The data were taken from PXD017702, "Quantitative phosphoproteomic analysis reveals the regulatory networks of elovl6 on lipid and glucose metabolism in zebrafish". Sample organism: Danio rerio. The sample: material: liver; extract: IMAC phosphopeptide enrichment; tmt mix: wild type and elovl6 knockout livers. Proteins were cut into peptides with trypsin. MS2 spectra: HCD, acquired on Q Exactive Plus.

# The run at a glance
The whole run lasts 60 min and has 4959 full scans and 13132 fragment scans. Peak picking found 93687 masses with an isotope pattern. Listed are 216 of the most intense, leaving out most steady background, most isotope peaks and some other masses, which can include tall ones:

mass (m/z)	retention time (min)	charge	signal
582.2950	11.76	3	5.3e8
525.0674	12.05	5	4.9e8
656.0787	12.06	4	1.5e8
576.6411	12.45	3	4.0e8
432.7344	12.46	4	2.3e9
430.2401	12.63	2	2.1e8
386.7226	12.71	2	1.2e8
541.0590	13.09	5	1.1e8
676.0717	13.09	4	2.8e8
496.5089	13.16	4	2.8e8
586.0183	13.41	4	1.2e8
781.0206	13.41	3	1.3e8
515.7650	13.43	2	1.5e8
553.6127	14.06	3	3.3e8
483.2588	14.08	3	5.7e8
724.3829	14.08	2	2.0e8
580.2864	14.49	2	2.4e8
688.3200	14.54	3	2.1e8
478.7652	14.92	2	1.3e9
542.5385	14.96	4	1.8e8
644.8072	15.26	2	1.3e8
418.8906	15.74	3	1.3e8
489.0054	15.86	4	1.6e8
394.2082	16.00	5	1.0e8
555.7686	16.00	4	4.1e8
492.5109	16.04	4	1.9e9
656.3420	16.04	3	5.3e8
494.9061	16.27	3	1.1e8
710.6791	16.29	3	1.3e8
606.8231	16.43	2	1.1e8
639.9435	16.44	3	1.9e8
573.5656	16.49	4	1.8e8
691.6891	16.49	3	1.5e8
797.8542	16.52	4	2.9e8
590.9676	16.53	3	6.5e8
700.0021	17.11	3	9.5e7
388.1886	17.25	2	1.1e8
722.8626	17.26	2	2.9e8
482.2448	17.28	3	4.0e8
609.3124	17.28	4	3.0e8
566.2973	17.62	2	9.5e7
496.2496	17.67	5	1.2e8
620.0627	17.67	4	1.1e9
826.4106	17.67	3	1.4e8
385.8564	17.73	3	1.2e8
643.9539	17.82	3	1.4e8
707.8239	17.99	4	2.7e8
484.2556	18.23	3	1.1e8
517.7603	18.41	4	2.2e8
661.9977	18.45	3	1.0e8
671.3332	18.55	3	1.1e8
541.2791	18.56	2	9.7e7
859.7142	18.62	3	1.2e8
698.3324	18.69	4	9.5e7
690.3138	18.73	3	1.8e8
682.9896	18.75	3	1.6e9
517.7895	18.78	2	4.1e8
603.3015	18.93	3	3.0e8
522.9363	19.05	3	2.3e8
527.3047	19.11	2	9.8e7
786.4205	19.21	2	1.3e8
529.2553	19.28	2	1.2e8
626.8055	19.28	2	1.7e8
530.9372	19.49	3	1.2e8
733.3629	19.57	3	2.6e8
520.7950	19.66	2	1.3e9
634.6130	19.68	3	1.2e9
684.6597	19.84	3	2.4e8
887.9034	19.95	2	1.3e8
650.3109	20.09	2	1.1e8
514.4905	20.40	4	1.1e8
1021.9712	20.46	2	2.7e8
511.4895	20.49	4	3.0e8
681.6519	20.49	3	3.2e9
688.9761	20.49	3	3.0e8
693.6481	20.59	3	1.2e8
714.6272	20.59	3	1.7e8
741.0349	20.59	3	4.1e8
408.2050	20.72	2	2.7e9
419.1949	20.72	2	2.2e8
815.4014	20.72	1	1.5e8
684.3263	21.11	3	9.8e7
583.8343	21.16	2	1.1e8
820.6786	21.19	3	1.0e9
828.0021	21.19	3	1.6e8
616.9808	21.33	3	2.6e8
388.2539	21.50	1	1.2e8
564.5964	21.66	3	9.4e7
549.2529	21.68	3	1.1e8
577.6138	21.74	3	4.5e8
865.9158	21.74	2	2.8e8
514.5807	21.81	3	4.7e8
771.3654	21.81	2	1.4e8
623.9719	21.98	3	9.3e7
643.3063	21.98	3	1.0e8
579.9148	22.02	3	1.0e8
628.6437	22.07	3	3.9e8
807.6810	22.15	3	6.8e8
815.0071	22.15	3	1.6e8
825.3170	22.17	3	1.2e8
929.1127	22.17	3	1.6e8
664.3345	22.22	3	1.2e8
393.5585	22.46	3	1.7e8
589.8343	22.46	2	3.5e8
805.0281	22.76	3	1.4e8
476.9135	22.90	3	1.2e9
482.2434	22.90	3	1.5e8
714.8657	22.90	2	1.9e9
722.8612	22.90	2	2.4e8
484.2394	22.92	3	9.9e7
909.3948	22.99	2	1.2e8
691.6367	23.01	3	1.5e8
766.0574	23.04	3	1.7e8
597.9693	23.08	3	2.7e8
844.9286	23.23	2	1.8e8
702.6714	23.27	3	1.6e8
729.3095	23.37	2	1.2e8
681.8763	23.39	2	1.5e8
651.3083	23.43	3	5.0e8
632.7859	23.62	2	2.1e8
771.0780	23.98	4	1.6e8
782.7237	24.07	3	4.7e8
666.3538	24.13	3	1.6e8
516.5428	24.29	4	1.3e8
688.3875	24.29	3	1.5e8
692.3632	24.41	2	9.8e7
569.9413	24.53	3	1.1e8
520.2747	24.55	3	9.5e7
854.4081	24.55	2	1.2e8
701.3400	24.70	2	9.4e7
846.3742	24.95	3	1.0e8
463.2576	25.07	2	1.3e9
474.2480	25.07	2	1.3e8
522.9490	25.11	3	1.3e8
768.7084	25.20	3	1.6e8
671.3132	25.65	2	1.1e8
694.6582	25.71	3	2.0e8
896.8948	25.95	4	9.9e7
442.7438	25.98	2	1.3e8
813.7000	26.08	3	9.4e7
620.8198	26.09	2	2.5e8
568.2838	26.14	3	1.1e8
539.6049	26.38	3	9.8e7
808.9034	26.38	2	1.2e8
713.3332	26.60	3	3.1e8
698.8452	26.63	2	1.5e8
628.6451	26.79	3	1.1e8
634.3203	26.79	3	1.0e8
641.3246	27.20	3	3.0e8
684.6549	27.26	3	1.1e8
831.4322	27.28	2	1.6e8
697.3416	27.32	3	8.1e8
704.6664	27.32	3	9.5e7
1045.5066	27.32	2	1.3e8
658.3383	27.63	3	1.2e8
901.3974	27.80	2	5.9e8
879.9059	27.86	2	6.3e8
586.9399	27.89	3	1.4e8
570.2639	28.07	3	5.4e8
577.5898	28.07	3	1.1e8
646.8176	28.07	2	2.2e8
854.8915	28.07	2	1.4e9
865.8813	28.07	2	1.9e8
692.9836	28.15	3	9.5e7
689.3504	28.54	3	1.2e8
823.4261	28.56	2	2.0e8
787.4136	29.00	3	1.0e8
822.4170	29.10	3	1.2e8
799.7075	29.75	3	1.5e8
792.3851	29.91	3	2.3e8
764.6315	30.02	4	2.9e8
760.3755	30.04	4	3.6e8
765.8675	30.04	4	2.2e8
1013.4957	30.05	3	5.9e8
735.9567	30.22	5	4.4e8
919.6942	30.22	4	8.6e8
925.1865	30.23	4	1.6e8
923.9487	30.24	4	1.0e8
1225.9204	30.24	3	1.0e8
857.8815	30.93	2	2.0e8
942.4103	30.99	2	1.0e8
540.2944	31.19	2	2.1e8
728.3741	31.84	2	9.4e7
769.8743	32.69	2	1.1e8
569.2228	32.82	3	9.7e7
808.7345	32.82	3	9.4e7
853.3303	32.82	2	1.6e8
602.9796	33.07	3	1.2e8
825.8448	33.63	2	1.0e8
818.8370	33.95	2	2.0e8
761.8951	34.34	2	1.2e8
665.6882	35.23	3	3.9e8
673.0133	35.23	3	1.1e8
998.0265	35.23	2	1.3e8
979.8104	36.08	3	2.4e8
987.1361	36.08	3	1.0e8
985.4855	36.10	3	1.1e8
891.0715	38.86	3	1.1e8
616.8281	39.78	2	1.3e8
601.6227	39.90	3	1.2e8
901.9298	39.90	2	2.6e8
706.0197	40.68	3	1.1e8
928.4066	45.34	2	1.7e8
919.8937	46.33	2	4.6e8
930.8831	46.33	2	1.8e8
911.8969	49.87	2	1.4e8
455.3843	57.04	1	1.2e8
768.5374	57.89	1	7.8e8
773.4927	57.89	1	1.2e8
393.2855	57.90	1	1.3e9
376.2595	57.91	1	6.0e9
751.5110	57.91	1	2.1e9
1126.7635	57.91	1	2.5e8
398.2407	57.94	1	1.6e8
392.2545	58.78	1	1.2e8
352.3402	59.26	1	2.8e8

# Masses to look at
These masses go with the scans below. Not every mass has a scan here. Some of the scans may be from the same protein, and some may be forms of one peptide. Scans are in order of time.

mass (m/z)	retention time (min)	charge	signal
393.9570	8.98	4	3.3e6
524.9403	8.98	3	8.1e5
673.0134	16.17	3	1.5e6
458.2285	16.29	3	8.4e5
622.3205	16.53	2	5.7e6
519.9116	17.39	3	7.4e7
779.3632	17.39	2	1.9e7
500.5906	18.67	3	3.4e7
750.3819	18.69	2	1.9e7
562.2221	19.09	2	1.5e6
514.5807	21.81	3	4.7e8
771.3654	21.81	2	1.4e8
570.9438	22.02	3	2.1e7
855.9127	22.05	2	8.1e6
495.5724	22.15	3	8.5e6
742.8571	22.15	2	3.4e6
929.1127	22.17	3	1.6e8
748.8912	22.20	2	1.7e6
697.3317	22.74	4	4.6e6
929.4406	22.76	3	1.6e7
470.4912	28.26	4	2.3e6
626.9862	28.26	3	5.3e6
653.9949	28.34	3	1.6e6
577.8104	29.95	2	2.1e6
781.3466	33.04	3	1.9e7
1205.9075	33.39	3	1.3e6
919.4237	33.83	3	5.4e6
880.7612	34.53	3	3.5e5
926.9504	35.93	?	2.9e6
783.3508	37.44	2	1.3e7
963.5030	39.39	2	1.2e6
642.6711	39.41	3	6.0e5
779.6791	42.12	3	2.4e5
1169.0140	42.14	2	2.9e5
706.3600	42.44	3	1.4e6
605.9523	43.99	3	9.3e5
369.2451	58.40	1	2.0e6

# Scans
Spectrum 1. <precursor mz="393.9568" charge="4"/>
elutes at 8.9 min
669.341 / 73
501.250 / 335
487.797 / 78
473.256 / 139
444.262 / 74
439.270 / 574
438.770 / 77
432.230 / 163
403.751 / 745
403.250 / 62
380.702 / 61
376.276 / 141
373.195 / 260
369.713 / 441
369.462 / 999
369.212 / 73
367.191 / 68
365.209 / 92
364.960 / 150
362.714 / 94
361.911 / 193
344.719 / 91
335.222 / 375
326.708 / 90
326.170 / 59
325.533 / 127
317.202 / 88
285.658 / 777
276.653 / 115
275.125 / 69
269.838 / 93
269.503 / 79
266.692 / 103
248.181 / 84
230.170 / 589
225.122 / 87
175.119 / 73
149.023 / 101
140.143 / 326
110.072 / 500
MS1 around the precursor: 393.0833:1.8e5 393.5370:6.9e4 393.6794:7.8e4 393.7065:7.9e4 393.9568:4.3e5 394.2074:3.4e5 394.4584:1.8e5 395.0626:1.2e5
Candidate peptides:
  (tmt)-SDS(ph)PAHHRK(tmt) (prob. 0.99)
Source protein: UBX domain-containing protein 7 isoform X1 (ubxn7, A0AC58GLB2)
Assignments: imm(H) 110.072; whole tag 230.170; y2++ 266.692; y4+++ 269.503; HH internal 275.125; b1 317.202; y6+++ 325.533; y3-NH3++ 326.708; y3++ 335.222; parent-H3PO4++++ 369.462; parent-H3PO4++++ iso1 369.713; y1 376.276; y4++ 403.751; b2 432.230; y5++ 439.270; y6++ 487.797; b3-H3PO4 501.250; b5-H3PO4 669.341

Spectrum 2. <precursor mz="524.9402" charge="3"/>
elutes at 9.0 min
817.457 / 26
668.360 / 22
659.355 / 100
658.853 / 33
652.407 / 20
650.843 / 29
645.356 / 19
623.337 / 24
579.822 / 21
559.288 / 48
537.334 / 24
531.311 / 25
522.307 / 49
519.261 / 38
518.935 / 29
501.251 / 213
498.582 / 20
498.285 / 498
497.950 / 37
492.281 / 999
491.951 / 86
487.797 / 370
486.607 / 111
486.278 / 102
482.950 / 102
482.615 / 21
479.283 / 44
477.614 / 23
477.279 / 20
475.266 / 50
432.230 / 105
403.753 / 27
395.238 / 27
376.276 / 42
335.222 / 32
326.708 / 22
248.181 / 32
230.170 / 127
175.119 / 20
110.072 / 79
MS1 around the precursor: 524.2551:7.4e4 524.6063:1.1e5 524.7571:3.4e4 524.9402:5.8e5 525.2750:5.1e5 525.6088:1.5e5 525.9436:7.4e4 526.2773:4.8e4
The same neutral mass as scan 1, at another charge and at about the same time. The peaks in common include that scan's b2, y1, y3++, y4++ and y6++.
Candidate peptides:
  (tmt)-SDS(ph)PAHHRK(tmt) (prob. 0.99)
Source protein: UBX domain-containing protein 7 isoform X1 (ubxn7, A0AC58GLB2)
Assignments: imm(H) 110.072; whole tag 230.170; y3-NH3++ 326.708; y3++ 335.222; y1 376.276; y4-NH3++ 395.238; y4++ 403.753; b2 432.230; y6-NH3++ 479.283; y6++ 487.797; parent-H3PO4+++ 492.281; b3-H3PO4 501.251; parent-H2O+++ 518.935; parent-NH3+++ 519.261; y7-H3PO4++ 522.307; y8-H3PO4++ 579.822; y3-NH3 652.407

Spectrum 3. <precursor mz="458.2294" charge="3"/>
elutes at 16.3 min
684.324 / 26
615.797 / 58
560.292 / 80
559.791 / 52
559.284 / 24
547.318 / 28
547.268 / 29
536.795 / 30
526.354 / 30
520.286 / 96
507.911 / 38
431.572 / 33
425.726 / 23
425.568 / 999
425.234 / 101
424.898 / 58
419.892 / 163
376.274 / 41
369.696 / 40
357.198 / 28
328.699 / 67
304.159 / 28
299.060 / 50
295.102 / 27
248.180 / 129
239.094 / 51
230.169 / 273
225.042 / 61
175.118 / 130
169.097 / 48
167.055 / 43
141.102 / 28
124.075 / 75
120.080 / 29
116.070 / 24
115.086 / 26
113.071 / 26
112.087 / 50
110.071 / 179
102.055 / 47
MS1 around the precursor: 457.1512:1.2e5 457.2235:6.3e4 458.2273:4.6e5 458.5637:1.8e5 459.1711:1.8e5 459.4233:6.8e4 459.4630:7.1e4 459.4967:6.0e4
Candidate peptides: no confident match

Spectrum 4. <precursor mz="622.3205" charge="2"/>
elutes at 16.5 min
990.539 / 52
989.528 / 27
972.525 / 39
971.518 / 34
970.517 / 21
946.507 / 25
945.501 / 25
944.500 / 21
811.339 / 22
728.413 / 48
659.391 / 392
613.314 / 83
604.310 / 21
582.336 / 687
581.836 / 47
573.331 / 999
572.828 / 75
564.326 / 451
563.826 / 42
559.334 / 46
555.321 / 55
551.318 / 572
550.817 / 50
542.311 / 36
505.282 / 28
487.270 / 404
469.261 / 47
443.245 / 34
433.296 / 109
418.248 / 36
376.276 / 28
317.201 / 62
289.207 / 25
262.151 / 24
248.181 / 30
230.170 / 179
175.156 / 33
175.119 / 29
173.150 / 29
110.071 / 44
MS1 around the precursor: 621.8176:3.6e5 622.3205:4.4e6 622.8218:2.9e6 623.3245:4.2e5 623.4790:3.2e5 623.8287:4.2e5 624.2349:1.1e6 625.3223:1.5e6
Candidate peptides:
  (tmt)-STS(ph)PEGK(tmt) (prob. 0.99)
Source protein: Zinc phosphodiesterase ELAC protein 2 (elac2, F1QHE2)
Assignments: whole tag 230.170; a1 289.207; b1 317.201; y1 376.276; b2 418.248; y2 433.296; b3-H3PO4 487.270; parent-H3PO4++ 573.331; parent-H2O++ 613.314; y4 659.391; y5-H3PO4 728.413; b5 811.339

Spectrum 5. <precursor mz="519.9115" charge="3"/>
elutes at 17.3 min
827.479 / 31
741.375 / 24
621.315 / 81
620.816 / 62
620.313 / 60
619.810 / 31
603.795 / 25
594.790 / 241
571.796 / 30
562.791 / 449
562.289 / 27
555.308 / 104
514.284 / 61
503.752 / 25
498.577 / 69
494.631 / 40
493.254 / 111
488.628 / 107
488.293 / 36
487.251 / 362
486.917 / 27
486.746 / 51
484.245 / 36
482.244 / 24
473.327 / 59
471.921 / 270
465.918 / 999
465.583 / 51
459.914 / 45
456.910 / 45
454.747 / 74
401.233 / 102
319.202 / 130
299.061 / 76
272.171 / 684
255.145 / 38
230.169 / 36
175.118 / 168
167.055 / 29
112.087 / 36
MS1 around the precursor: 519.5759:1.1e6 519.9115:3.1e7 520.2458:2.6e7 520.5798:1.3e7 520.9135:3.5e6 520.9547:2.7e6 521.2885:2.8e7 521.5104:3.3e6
Candidate peptides:
  (tmt)-GGGPGM(ox)GGRFS(ph)PR (prob. 0.90)
Source protein: Serine/arginine-rich splicing factor 5 (srsf5a, Q6TGT9)
Assignments: imm(R-NH3) 112.087; y1 175.118; whole tag 230.169; y2-NH3 255.145; y2 272.171; b3 401.233; b9++ 486.746; parent-H3PO4+++ 487.251; parent-CH4SO+++ 498.577; b5 555.308; b11-H3PO4++ 594.790

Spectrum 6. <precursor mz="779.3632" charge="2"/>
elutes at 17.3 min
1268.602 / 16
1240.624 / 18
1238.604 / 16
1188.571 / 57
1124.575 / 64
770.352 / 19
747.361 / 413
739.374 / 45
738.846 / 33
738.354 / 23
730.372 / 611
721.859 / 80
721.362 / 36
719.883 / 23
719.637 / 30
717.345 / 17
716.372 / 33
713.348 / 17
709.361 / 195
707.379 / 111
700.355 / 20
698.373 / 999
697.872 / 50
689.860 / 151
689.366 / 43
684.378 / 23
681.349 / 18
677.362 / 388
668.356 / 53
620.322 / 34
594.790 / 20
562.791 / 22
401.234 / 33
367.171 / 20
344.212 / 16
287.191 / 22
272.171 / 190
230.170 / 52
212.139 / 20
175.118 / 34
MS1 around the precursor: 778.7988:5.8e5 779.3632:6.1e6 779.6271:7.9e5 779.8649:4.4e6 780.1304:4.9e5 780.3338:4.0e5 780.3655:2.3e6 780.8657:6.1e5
Same neutral mass as scan 5, in a different charge state and at about the same time. The peaks in common include that scan's b3, y1 and y2.
Candidate peptides:
  (tmt)-GGGPGM(ox)GGRFS(ph)PR (prob. 0.90)
Source protein: Serine/arginine-rich splicing factor 5 (srsf5a, Q6TGT9)
Assignments: y1 175.118; whole tag 230.170; y2 272.171; b1 287.191; b2 344.212; b3 401.234; b11-H3PO4++ 594.790; parent-H3PO4++ 730.372; parent-CH4SO++ 747.361; parent-H2O++ 770.352; b11-H3PO4 1188.571

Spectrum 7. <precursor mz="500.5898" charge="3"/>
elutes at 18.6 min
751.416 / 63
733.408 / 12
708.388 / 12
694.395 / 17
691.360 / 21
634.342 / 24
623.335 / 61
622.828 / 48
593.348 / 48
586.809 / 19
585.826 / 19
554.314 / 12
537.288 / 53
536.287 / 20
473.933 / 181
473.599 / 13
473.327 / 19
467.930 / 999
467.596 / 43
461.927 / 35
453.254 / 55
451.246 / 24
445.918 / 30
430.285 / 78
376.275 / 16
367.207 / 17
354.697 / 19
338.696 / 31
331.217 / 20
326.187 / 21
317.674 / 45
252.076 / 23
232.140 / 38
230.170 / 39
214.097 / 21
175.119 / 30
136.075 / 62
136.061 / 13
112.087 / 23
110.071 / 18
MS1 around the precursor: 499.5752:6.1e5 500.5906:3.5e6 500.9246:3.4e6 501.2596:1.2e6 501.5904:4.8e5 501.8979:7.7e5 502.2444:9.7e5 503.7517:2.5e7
Candidate peptides:
  (tmt)-TVYTGPPRS(ph)GR (prob. 0.99)
Source protein: Receptor-interacting protein 1 (ripk1l, Q0MSH9)
Assignments: imm(R-NH3) 112.087; imm(Y) 136.075; y1 175.119; whole tag 230.170; y2 232.140; y6-H3PO4++ 326.187; b1 331.217; y7-H3PO4++ 354.697; b2 430.285; parent-H3PO4+++ 467.930; y10-H3PO4++ 536.287; y5-H3PO4 554.314; b9-H3PO4++ 585.826; b3 593.348; b4 694.395; y7-H3PO4 708.388; b5-H2O 733.408; b5 751.416

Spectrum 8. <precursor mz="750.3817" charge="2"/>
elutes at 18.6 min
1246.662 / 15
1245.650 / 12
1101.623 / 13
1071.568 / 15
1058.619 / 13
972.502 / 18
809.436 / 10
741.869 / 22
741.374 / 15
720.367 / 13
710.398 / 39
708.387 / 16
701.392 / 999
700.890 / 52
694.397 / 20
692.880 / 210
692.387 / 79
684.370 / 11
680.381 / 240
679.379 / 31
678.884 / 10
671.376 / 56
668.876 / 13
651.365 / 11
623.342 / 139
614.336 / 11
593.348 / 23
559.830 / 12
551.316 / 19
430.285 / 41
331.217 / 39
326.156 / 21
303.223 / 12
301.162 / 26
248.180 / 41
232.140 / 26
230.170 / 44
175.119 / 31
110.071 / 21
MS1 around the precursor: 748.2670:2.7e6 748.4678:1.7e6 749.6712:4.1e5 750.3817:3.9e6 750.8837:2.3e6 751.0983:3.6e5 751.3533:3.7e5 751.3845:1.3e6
The same neutral mass as scan 7, at another charge and at about the same time. Recurring here: that scan's b1, b2, b3, b4, y1 and y2.
Candidate peptides:
  (tmt)-TVYTGPPRS(ph)GR (prob. 0.99)
Source protein: Receptor-interacting protein 1 (ripk1l, Q0MSH9)
Assignments: y1 175.119; whole tag 230.170; y2 232.140; y3-H3PO4 301.162; a1 303.223; b1 331.217; b2 430.285; b8++ 551.316; b3 593.348; b10-H3PO4++ 614.336; y6-H3PO4 651.365; b4 694.397; parent-H3PO4++ 701.392; y7-H3PO4 708.387; parent-H2O++ 741.374; parent-NH3++ 741.869; y8-H3PO4 809.436; y9-H3PO4 972.502; y10-H3PO4 1071.568; b8 1101.623

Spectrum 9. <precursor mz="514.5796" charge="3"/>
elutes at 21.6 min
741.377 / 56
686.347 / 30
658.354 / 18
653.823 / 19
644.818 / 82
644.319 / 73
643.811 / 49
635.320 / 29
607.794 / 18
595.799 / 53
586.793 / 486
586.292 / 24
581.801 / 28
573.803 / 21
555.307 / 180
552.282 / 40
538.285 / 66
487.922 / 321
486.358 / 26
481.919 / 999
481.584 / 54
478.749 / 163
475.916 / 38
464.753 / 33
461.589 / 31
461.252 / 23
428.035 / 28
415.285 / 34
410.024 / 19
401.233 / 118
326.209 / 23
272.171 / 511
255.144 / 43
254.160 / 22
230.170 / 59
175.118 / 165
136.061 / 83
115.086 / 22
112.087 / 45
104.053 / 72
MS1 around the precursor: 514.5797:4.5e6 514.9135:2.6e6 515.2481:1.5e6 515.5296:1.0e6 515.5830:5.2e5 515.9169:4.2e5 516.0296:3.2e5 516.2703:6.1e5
Compared with scan 6, the neutral mass is about 15.99 Da lighter. The peaks in common include scan 6's b3, y1 and y2.
Candidate peptides:
  (tmt)-GGGPGMGGRFS(ph)PR (prob. 0.99)
Source protein: Serine/arginine-rich splicing factor 5 (srsf5a, Q6TGT9)
Assignments: imm(M) 104.053; imm(R-NH3) 112.087; y1 175.118; whole tag 230.170; y2-H2O 254.160; y2-NH3 255.144; y2 272.171; b3 401.233; b9++ 478.749; parent-H3PO4+++ 481.919; b10++ 552.282; b5 555.307; b11-H3PO4++ 586.793; b12-H3PO4++ 635.320; a6 658.354; b6 686.347

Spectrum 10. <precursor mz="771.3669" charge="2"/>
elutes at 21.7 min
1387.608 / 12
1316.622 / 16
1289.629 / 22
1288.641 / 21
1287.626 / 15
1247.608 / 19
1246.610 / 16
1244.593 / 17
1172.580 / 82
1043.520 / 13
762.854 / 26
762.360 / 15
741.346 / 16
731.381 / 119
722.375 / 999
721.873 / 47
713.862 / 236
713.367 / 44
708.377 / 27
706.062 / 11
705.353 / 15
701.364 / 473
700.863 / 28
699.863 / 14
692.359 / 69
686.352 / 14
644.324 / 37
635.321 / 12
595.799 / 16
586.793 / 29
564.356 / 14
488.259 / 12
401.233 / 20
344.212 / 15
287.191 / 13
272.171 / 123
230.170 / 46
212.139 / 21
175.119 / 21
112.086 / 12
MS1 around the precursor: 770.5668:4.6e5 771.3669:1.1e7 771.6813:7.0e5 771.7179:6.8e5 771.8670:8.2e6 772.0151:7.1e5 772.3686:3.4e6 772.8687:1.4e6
The same neutral mass as scan 9, in a different charge state and at about the same time. Recurring here: scan 9's b3, b6, y1 and y2.
Candidate peptides:
  (tmt)-GGGPGMGGRFS(ph)PR (prob. 0.99)
Source protein: Serine/arginine-rich splicing factor 5 (srsf5a, Q6TGT9)
Assignments: imm(R-NH3) 112.086; y1 175.119; whole tag 230.170; y2 272.171; b1 287.191; b2 344.212; b3 401.233; y4-H3PO4 488.259; b11-H3PO4++ 586.793; b12-H3PO4++ 635.321; b6 686.352; parent-H3PO4++ 722.375; parent-H2O++ 762.360; parent-NH3++ 762.854; y10-H3PO4 1043.520; b11-H3PO4 1172.580

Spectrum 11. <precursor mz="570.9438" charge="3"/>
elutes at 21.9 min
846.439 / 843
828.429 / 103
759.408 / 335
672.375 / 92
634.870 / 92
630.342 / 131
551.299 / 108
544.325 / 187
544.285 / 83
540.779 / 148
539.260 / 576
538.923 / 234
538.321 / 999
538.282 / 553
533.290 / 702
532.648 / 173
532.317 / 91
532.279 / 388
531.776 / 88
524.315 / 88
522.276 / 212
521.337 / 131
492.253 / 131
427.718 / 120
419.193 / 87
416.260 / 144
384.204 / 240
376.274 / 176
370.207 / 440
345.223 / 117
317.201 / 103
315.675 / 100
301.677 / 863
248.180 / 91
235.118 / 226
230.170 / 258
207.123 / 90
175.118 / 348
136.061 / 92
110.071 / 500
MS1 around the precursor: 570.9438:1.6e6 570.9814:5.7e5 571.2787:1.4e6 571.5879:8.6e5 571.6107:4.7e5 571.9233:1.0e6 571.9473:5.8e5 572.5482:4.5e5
Candidate peptides:
  (tmt)-SFS(ph)PHSSQQGALR (prob. 0.98)
Source protein: a variant or close relative of Zinc phosphodiesterase ELAC protein 2 (elac2, F1QHE2)
Assignments: imm(H) 110.071; y1 175.118; PH-CO internal 207.123; whole tag 230.170; PH internal 235.118; b1 317.201; QGAL internal 370.207; b5-H3PO4++ 384.204; y4 416.260; b6-H3PO4++ 427.718; y9++ 492.253; y10-H2O++ 531.776; b3-H3PO4 533.290; parent-H3PO4+++ 538.282; y10++ 540.779; b4-H3PO4 630.342; y6 672.375; y7 759.408; y8-H2O 828.429; y8 846.439

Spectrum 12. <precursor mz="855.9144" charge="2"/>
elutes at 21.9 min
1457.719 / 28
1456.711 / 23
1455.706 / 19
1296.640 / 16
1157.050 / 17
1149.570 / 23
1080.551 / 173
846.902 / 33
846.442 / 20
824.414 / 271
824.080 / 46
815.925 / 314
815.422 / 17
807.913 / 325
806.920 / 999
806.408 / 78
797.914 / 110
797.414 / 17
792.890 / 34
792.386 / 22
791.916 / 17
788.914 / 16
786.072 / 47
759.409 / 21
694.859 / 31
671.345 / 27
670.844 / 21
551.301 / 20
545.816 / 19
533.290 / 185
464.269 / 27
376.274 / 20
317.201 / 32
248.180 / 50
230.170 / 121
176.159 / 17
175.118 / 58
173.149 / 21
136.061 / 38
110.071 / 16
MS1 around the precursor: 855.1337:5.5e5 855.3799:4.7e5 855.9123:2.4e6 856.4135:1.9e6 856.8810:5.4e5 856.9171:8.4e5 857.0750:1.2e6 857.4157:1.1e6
The same neutral mass as scan 11, in a different charge state and at about the same time. The peaks in common include scan 11's b1, y1, y7 and y8.
Candidate peptides:
  (tmt)-SFS(ph)PHSSQQGALR (prob. 0.99)
Source protein: a variant or close relative of Zinc phosphodiesterase ELAC protein 2 (elac2, F1QHE2)
Assignments: imm(H) 110.071; y1 175.118; whole tag 230.170; b1 317.201; b2 464.269; b3-H3PO4 533.290; y7 759.409; parent-H3PO4++ 806.920; y8 846.442; parent-H2O++ 846.902; y10 1080.551; y11-H3PO4 1149.570; y12-H3PO4 1296.640

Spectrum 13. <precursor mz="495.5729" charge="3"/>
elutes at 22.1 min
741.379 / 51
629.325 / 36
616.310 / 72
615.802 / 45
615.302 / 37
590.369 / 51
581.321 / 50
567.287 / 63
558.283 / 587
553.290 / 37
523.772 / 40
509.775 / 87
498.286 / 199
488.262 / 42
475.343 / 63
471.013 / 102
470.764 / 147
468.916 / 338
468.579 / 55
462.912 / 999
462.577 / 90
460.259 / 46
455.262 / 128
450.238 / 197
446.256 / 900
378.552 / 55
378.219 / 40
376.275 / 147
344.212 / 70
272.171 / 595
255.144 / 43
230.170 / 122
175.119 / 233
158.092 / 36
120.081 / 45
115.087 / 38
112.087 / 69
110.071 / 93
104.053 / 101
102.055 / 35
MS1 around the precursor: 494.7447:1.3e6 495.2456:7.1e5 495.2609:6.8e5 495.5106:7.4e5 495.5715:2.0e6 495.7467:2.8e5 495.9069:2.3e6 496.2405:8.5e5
Relative to scan 9, the neutral mass is about 57.02 Da lighter. Shared peaks include that scan's y1 and y2. Moved by the same mass, divided by the ion's charge: that scan's b3 to 344.212 (b2 here), b5 to 498.286 (b4 here), b6 to 629.325 (b5 here), b9++ to 450.238 (b8++ here), b10++ to 523.772 (b9++ here).
Candidate peptides:
  (tmt)-GGPGMGGRFS(ph)PR (prob. 0.99)
Source protein: Serine/arginine-rich splicing factor 5 (srsf5a, Q6TGT9)
Assignments: imm(M) 104.053; imm(R-NH3) 112.087; imm(F) 120.081; y1-NH3 158.092; y1 175.119; whole tag 230.170; y2-NH3 255.144; y2 272.171; b2 344.212; b8++ 450.238; parent-H3PO4+++ 462.912; y4-H3PO4 488.262; b4 498.286; b9++ 523.772; b10-H3PO4++ 558.283; b5 629.325

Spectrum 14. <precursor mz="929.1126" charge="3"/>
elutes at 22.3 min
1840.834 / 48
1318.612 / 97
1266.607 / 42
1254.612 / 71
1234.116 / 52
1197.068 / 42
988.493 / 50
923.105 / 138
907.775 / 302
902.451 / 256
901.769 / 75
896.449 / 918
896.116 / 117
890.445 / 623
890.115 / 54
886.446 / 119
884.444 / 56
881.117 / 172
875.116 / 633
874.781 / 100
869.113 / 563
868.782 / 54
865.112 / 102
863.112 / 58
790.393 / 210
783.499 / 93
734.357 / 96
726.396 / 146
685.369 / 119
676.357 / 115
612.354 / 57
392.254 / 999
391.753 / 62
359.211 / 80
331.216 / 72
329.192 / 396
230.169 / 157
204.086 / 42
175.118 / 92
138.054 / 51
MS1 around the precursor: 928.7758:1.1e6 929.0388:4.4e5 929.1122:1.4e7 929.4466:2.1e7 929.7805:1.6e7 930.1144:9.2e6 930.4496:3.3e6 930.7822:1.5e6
Candidate peptides:
  (tmt)-EM(ox)GINPTNTDSNTQSS(ph)PK(tmt)PGR (prob. 0.70)
  (tmt)-EM(ox)GINPTNTDSNTQS(ph)SPK(tmt)PGR (prob. 0.10)
  (tmt)-EM(ox)GINPTNTDS(ph)NTQSSPK(tmt)PGR (prob. 0.05)
The site of the modification is ambiguous.
Source protein: Drebrin-like b (dbnlb, F1QIB3)
Assignments, assuming the first: y1 175.118; whole tag 230.169; y3 329.192; a1 331.216; b1 359.211; y5++ 392.254; b4-CH4SO 612.354; b4 676.357; y11-H3PO4++ 685.369; b5-CH4SO 726.396; y11++ 734.357; y5 783.499; b5 790.393; parent-H3PO4+++ 896.449; parent-CH4SO+++ 907.775; parent-H2O+++ 923.105; b7 988.493; b10-CH4SO 1254.612; b10 1318.612

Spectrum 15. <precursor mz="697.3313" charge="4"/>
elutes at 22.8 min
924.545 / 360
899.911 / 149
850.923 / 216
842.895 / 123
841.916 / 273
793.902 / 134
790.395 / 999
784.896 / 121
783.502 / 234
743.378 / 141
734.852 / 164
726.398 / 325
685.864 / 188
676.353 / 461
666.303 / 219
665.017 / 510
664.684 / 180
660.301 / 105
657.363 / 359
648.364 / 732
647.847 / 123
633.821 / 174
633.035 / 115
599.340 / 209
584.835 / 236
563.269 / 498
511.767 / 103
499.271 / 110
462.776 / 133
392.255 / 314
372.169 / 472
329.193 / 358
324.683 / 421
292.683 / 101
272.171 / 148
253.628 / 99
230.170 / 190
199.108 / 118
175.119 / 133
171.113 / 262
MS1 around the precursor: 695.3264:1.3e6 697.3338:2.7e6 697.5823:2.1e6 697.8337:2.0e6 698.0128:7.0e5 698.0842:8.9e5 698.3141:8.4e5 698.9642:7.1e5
Candidate peptides:
  (tmt)-EM(ox)GINPTNTDSN(deam)T(ph)QSSPK(tmt)PGR (prob. 0.90)
Source protein: Drebrin-like b (dbnlb, F1QIB3)
Assignments: GI internal 171.113; y1 175.119; PT internal 199.108; whole tag 230.170; y3 329.193; y5++ 392.255; b3-CH4SO 499.271; b3 563.269; y9-H3PO4++ 584.835; y9++ 633.821; y16+++ 666.303; b4 676.353; y11-H3PO4++ 685.864; b5-CH4SO 726.398; y11++ 734.852; y12-H3PO4++ 743.378; y5 783.502; b5 790.395; y13-H3PO4++ 793.902; y13++ 842.895; y14-H3PO4++ 850.923; y14++ 899.911

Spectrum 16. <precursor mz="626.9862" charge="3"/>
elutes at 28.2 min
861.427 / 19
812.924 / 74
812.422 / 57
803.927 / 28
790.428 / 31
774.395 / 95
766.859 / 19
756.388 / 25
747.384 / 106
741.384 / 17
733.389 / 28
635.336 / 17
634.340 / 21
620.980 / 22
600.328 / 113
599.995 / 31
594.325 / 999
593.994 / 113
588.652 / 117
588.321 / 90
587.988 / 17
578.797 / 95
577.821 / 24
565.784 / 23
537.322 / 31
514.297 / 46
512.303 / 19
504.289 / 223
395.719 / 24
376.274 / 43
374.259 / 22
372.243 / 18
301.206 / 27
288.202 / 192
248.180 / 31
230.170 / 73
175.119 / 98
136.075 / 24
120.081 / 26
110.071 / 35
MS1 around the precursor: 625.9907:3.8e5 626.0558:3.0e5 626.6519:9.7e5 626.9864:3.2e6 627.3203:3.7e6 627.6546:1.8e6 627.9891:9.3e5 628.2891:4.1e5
Candidate peptides:
  (tmt)-AAAS(ph)FDSLHRPELR (prob. 0.99)
Source protein: Receptor-interacting protein 1 (ripk1l, Q0MSH9)
Assignments: imm(H) 110.071; imm(F) 120.081; y1 175.119; whole tag 230.170; y2 288.202; b1 301.206; b2 372.243; y6-NH3++ 395.719; y8++ 504.289; b4-H3PO4 512.303; y4 514.297; parent-H3PO4+++ 594.325; parent-H2O+++ 620.980; b10-H3PO4++ 634.340; y10++ 635.336; b12-H3PO4++ 747.384; b6-H3PO4 774.395; y6-NH3 790.428; b13-H3PO4++ 803.927; b7-H3PO4 861.427

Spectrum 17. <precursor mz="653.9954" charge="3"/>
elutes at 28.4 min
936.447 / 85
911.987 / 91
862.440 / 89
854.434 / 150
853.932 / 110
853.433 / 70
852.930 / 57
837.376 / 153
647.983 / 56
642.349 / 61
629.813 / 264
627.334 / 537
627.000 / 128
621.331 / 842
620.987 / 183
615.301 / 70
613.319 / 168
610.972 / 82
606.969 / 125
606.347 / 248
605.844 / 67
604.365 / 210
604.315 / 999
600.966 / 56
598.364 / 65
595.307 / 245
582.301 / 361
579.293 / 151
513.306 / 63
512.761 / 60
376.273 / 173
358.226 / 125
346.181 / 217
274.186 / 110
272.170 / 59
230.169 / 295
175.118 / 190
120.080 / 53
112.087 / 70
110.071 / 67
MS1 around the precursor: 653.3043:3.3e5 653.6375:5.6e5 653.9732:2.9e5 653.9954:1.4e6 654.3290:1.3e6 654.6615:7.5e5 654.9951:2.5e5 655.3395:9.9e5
Candidate peptides:
  (tmt)-YADEEVPRS(ph)PMK(tmt) (prob. 0.99)
Source protein: Filamin-B isoform X1 (flnba, A0AC58GU10)
Assignments: imm(R-NH3) 112.087; whole tag 230.169; y1 376.273; y6++ 512.761; y7-H3PO4++ 513.306; b3 579.293; b8++ 595.307; y3 604.365; parent-H3PO4+++ 621.331; b9-H3PO4++ 629.813; y9-H3PO4++ 642.349; parent-H2O+++ 647.983; b5 837.376; b6 936.447

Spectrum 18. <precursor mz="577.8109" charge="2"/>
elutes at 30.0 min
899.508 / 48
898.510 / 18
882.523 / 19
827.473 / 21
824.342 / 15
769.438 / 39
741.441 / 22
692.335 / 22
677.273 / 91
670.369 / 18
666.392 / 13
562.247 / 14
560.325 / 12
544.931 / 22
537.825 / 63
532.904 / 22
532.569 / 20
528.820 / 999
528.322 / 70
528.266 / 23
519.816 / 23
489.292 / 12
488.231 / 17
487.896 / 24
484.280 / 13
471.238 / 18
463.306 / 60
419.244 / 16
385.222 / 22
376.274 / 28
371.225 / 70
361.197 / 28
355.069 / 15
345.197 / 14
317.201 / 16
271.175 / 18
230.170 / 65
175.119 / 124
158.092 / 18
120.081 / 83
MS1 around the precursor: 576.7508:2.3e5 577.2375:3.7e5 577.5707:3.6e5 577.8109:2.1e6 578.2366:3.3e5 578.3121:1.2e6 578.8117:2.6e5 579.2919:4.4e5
Candidate peptides:
  (tmt)-SGNLS(ph)VLR (prob. 0.98)
Source protein: Uncharacterized protein lima1b isoform X1 (lima1b, A0AC58GRC9)
Assignments: y1-NH3 158.092; y1 175.119; whole tag 230.170; y2-NH3 271.175; b1 317.201; b3-NH3 471.238; parent-H3PO4++ 528.820; b5-H3PO4 670.369; b6-H3PO4 769.438; b7-H3PO4 882.523

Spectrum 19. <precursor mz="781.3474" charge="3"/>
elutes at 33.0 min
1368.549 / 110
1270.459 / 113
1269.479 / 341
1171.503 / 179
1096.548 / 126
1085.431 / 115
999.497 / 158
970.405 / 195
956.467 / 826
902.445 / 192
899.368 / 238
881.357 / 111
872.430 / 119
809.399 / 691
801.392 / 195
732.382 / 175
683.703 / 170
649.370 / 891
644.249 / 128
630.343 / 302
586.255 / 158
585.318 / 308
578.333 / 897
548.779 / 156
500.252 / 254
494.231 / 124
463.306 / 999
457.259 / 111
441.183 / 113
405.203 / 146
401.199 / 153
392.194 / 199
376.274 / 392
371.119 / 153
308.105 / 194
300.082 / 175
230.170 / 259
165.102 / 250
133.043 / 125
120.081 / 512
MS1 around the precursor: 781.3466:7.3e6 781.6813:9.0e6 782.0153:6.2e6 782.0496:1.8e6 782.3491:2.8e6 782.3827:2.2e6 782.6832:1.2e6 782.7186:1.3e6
Candidate peptides:
  (tmt)-SAS(ph)QSEADDSVFC(cam)ADSK(tmt) (prob. 0.55)
  (tmt)-S(ph)ASQSEADDSVFC(cam)ADSK(tmt) (prob. 0.35)
The site of the modification is ambiguous.
Source protein: Uncharacterized protein lima1b isoform X1 (lima1b, A0AC58GRC9)
Assignments, assuming the first: imm(F) 120.081; imm(C(cam)) 133.043; whole tag 230.170; FC(cam) internal 308.105; y1 376.274; y5++ 405.203; b3-H3PO4 457.259; y2 463.306; y3 578.333; b4-H3PO4 585.318; y4 649.370; b6-H3PO4 801.392; y5 809.399; b7-H3PO4 872.430; b6-H2O 881.357; b6 899.368; y6 956.467; b7 970.405; b8 1085.431; b10-H2O 1269.479; b10-NH3 1270.459; b11-H2O 1368.549

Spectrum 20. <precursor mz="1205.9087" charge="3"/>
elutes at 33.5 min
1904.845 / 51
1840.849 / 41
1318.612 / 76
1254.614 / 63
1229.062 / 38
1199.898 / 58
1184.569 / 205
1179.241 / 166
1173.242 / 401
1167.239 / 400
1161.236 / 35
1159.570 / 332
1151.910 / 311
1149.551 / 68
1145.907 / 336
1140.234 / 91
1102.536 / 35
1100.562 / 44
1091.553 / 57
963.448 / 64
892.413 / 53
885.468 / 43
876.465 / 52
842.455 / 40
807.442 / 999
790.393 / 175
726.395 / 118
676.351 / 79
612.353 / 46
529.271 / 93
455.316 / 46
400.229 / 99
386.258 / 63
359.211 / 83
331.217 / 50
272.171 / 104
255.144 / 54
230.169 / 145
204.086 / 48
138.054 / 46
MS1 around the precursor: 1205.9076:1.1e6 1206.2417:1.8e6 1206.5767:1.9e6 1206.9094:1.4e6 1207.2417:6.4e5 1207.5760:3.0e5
Candidate peptides:
  (tmt)-EM(ox)GINPTNTDSNTQSS(ph)PK(tmt)PVASFEEQPR (prob. 0.75)
  (tmt)-EM(ox)GINPTNTDSNTQS(ph)SPK(tmt)PVASFEEQPR (prob. 0.10)
The site of the modification is ambiguous.
Source protein: a variant or close relative of Drebrin-like b (dbnlb, F1QIB3)
Assignments, assuming the first: whole tag 230.169; y2-NH3 255.144; y2 272.171; a1 331.217; b1 359.211; y3 400.229; PK(tmt) internal 455.316; y4 529.271; b4-CH4SO 612.353; b4 676.351; b5-CH4SO 726.395; b5 790.393; y12++ 807.442; y14-H3PO4++ 885.468; y7 892.413; y8 963.448; y18-H3PO4++ 1100.562; b8 1102.536; y18++ 1149.551; y10 1159.570; parent-H3PO4+++ 1173.242; parent-CH4SO+++ 1184.569; parent-H2O+++ 1199.898; b18++ 1229.062; b10-CH4SO 1254.614; b10 1318.612; b16-H3PO4 1904.845

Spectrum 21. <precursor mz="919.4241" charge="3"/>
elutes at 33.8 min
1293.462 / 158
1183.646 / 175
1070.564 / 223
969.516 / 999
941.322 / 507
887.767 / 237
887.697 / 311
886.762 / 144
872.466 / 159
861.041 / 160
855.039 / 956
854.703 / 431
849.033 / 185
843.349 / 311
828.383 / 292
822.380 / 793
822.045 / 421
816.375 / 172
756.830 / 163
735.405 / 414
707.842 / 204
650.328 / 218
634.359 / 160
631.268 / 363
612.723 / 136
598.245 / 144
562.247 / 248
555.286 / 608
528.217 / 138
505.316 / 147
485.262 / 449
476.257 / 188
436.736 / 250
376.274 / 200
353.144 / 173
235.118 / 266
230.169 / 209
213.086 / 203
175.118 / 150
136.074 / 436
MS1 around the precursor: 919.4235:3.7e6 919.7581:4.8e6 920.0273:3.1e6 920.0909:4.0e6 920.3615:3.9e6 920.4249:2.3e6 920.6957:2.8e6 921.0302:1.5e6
Candidate peptides:
  (tmt)-GC(cam)DS(ph)PDPDASYVLTPHTEEK(tmt) (prob. 0.99)
Source protein: Myocyte enhancer factor 2aa isoform X2 (mef2aa, A0AC58HSR4)
Assignments: imm(Y) 136.074; PD internal 213.086; whole tag 230.169; PH internal 235.118; y1 376.274; y5++ 436.736; y6-H2O++ 476.257; y6++ 485.262; y2 505.316; b3 562.247; b4-H3PO4 631.268; y3 634.359; y4 735.405; b6-H3PO4 843.349; y5 872.466; parent-H3PO4+++ 886.762; b6 941.322; y6 969.516; y7 1070.564; y8 1183.646; b10-H2O 1293.462

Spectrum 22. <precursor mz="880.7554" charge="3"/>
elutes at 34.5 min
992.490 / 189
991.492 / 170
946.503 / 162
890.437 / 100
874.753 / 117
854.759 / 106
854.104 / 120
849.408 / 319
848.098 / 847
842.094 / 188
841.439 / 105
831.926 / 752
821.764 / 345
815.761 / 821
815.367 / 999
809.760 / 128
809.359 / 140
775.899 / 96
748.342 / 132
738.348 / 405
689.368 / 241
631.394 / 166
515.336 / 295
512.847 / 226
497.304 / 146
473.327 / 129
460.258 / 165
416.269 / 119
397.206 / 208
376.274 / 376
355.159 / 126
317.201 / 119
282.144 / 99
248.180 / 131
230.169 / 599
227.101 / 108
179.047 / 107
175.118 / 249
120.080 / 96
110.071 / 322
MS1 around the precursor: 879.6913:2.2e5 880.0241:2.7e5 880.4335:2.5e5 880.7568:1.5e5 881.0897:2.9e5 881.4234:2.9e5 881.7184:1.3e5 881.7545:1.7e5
Candidate peptides:
  (tmt)-SVVPPQRPPS(ph)TGS(ph)TGNGFVNPR (prob. 0.15)
  (tmt)-SVVPPQRPPS(ph)TGST(ph)GNGFVNPR (prob. 0.10)
  (tmt)-SVVPPQRPPSTGS(ph)T(ph)GNGFVNPR (prob. 0.10)
  (tmt)-SVVPPQRPPST(ph)GS(ph)TGNGFVNPR (prob. 0.05)
The site of the modification is ambiguous.
Source protein: Myocyte enhancer factor 2aa isoform X2 (mef2aa, A0AC58HSR4), if the peptide is right
Assignments, assuming the first: imm(F) 120.080; y1 175.118; whole tag 230.169; b1 317.201; b2 416.269; b7++ 497.304; b3 515.336; y6 689.368; parent-H3PO4+++ 848.098; parent-H2O+++ 874.753

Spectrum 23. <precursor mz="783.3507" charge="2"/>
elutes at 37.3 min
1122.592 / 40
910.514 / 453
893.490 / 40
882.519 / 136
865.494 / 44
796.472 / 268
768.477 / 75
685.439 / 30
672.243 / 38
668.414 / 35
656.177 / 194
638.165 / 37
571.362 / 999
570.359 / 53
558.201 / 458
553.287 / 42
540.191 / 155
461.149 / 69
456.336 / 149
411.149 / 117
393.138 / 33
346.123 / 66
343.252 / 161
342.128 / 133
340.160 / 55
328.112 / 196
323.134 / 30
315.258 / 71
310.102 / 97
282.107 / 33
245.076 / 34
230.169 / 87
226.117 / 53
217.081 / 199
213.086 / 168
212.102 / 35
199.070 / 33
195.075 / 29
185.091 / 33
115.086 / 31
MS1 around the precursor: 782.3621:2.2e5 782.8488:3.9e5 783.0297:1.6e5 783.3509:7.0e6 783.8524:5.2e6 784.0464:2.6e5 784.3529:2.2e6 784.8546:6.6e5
Candidate peptides:
  (tmt)-ILDPQNPDES(ph)E (prob. 0.99)
Source protein: Crk-like protein (crkl, Q6PH06)
Assignments: DP-CO internal 185.091; NP internal 212.102; DP internal 213.086; y2-H3PO4 217.081; PQ internal 226.117; whole tag 230.169; DE internal 245.076; a1 315.258; PQN internal 340.160; PDE internal 342.128; b1 343.252; y3-H3PO4 346.123; b2 456.336; y4-H3PO4 461.149; y5-H3PO4 558.201; b3 571.362; y5-H2O 638.165; y5 656.177; b4 668.414; y6-H3PO4 672.243; a5 768.477; b5 796.472; a6 882.519; b6-NH3 893.490; b6 910.514; b8 1122.592

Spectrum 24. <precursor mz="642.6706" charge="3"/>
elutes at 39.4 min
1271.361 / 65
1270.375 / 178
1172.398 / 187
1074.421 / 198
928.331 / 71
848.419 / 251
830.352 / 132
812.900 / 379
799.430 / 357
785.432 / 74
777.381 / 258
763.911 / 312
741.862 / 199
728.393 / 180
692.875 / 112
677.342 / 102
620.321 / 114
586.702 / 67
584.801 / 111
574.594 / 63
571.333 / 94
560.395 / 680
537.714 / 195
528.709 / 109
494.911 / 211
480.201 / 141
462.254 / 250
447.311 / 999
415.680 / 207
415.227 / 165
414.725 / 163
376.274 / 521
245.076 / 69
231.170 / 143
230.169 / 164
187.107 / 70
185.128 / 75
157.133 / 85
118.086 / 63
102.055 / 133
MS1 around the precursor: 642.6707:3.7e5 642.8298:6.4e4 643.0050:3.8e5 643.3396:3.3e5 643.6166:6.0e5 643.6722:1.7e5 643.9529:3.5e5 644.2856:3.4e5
Candidate peptides:
  (tmt)-GES(ph)VEK(tmt)ANEAAALV (prob. 0.99)
Source protein: Drebrin-like b (dbnlb, F1QIB3)
Assignments: imm(E) 102.055; y1 118.086; whole tag 230.169; y2 231.170; b7-H3PO4++ 571.333; b6++ 584.801; b7++ 620.321; b8++ 677.342; b9-H3PO4++ 692.875; b10-H3PO4++ 728.393; b9++ 741.862; b11-H3PO4++ 763.911; b10++ 777.381; b12-H3PO4++ 799.430; b11++ 812.900; b12++ 848.419

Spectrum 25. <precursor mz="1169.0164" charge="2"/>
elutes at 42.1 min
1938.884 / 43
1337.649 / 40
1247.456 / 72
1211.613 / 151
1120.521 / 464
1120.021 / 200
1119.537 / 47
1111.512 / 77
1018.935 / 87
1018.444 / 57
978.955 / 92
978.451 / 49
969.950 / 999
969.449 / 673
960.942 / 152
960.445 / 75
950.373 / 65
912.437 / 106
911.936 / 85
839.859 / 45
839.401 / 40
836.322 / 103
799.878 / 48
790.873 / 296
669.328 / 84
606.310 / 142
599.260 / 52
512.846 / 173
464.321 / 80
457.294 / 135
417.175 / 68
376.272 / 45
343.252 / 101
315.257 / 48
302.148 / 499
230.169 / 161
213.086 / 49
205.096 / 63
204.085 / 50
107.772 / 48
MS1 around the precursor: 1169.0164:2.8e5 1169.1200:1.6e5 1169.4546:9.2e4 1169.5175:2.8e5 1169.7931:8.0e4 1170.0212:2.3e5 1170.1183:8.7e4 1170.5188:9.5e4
Candidate peptides:
  (tmt)-LNPQREEDGS(ph)GADLEDPW (prob. 0.90)
Source protein: Protein phosphatase 1B (ppm1ba, Q68FN4)
Assignments: y1 205.096; DP internal 213.086; whole tag 230.169; y2 302.148; a1 315.257; b1 343.252; y3 417.175; b2 457.294; b10-H3PO4++ 669.328; b13-H3PO4++ 790.873; b13++ 839.859; b15-H3PO4++ 911.936; b15-H3PO4++ iso1 912.437; b16-H3PO4++ 969.449; b16-H3PO4++ iso1 969.950; b16++ 1018.444; parent-H3PO4++ 1120.021; parent-H3PO4++ iso1 1120.521; b8 1211.613; b10-H3PO4 1337.649

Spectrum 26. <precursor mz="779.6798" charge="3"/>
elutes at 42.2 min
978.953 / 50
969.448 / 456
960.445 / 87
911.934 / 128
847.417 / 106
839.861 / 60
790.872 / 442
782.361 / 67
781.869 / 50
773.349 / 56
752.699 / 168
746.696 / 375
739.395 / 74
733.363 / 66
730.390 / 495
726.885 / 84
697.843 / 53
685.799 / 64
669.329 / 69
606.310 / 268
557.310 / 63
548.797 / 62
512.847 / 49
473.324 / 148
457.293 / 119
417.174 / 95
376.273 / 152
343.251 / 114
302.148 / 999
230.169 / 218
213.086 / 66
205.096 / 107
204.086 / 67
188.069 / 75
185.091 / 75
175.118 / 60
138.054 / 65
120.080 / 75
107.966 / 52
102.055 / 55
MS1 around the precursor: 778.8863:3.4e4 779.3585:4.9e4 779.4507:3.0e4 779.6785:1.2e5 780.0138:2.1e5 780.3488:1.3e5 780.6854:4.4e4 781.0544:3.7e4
The same neutral mass as scan 25, at another charge and at about the same time. Shared peaks include scan 25's b1, b2, b13++, y1, y2 and y3.
Candidate peptides:
  (tmt)-LNPQREEDGS(ph)GADLEDPW (prob. 0.99)
Source protein: Protein phosphatase 1B (ppm1ba, Q68FN4)
Assignments: imm(E) 102.055; DP-CO internal 185.091; y1 205.096; DP internal 213.086; whole tag 230.169; y2 302.148; b1 343.251; y3 417.174; b2 457.293; b7++ 548.797; b8++ 606.310; b10-H3PO4++ 669.329; b11-H3PO4++ 697.843; b12-H3PO4++ 733.363; b12-H2O++ 773.349; b13-H3PO4++ 790.872; b13++ 839.861; b14-H3PO4++ 847.417; b15-H3PO4++ 911.934; b16-H3PO4++ 969.448

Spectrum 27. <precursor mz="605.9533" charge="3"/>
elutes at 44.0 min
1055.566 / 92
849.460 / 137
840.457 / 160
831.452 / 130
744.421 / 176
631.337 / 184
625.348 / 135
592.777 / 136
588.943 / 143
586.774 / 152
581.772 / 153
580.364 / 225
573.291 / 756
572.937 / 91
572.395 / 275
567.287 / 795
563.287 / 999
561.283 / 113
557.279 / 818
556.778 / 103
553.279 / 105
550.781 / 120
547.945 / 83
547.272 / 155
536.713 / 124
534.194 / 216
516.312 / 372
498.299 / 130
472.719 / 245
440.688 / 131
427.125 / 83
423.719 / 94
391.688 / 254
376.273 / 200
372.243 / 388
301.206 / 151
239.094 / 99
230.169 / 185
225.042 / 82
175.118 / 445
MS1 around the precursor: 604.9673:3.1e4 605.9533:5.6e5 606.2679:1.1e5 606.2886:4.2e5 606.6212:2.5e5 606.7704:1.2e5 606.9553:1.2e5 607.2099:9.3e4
Candidate peptides: no confident match

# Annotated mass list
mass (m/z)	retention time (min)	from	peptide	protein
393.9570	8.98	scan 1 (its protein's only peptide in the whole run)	(tmt)-SDS(ph)PAHHRK(tmt)	ubxn7 (rests on one peptide)
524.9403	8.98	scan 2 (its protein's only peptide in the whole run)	(tmt)-SDS(ph)PAHHRK(tmt)	ubxn7 (rests on one peptide)
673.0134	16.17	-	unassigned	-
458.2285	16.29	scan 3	unassigned	-
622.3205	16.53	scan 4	(tmt)-STS(ph)PEGK(tmt)	elac2
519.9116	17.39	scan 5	(tmt)-GGGPGM(ox)GGRFS(ph)PR	srsf5a
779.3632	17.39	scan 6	(tmt)-GGGPGM(ox)GGRFS(ph)PR	srsf5a
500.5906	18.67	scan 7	(tmt)-TVYTGPPRS(ph)GR	ripk1l
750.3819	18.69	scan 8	(tmt)-TVYTGPPRS(ph)GR	ripk1l
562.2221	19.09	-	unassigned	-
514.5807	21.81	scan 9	(tmt)-GGGPGMGGRFS(ph)PR	srsf5a
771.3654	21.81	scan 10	(tmt)-GGGPGMGGRFS(ph)PR	srsf5a
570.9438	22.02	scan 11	(tmt)-SFS(ph)PHSSQQGALR	a variant or close relative of elac2
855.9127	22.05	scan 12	(tmt)-SFS(ph)PHSSQQGALR	a variant or close relative of elac2
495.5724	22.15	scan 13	(tmt)-GGPGMGGRFS(ph)PR	srsf5a
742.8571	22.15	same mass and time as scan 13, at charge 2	(tmt)-GGPGMGGRFS(ph)PR	srsf5a
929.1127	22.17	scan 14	(tmt)-EM(ox)GINPTNTDSNTQSS(ph)PK(tmt)PGR (site uncertain)	dbnlb
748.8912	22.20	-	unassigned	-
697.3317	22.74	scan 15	(tmt)-EM(ox)GINPTNTDSN(deam)T(ph)QSSPK(tmt)PGR	dbnlb
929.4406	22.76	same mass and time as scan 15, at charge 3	(tmt)-EM(ox)GINPTNTDSN(deam)T(ph)QSSPK(tmt)PGR	dbnlb
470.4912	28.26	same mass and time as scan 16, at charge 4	(tmt)-AAAS(ph)FDSLHRPELR	ripk1l
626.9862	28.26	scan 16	(tmt)-AAAS(ph)FDSLHRPELR	ripk1l
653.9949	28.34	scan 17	(tmt)-YADEEVPRS(ph)PMK(tmt)	flnba
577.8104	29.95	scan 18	(tmt)-SGNLS(ph)VLR	lima1b
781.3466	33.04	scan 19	(tmt)-SAS(ph)QSEADDSVFC(cam)ADSK(tmt) (site uncertain)	lima1b
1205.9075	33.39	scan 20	(tmt)-EM(ox)GINPTNTDSNTQSS(ph)PK(tmt)PVASFEEQPR (site uncertain)	a variant or close relative of dbnlb
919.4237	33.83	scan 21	(tmt)-GC(cam)DS(ph)PDPDASYVLTPHTEEK(tmt)	mef2aa
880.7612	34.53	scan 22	(tmt)-SVVPPQRPPS(ph)TGS(ph)TGNGFVNPR (only a guess)	mef2aa, if the peptide is right
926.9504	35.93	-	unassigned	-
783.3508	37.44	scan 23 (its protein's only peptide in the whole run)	(tmt)-ILDPQNPDES(ph)E	crkl (rests on one peptide)
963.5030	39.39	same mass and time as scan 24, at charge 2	(tmt)-GES(ph)VEK(tmt)ANEAAALV	dbnlb
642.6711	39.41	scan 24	(tmt)-GES(ph)VEK(tmt)ANEAAALV	dbnlb
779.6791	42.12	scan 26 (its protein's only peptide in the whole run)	(tmt)-LNPQREEDGS(ph)GADLEDPW	ppm1ba (rests on one peptide)
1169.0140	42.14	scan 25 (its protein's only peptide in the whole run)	(tmt)-LNPQREEDGS(ph)GADLEDPW	ppm1ba (rests on one peptide)
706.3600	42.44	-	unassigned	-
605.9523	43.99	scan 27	unassigned	-
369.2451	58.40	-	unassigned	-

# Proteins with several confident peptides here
- Scans 4, 11 and 12: 2 peptides of Zinc phosphodiesterase ELAC protein 2 (elac2, F1QHE2) or of its close relatives.
- Scans 5, 6, 9, 10 and 13: 2 peptides of Serine/arginine-rich splicing factor 5 (srsf5a, Q6TGT9). These scans cover residues 79-91 of its 259 residues.
- Scans 7, 8 and 16: 2 peptides of Receptor-interacting protein 1 (ripk1l, Q0MSH9). These scans cover residues 44-54 and 441-454 of its 661 residues.
- Scans 14, 15, 20 and 24: 3 peptides of Drebrin-like b (dbnlb, F1QIB3) or of its close relatives.
- Scans 18 and 19: 2 peptides of Uncharacterized protein lima1b isoform X1 (lima1b, A0AC58GRC9). These scans cover residues 67-74 and 559-575 of its 1126 residues.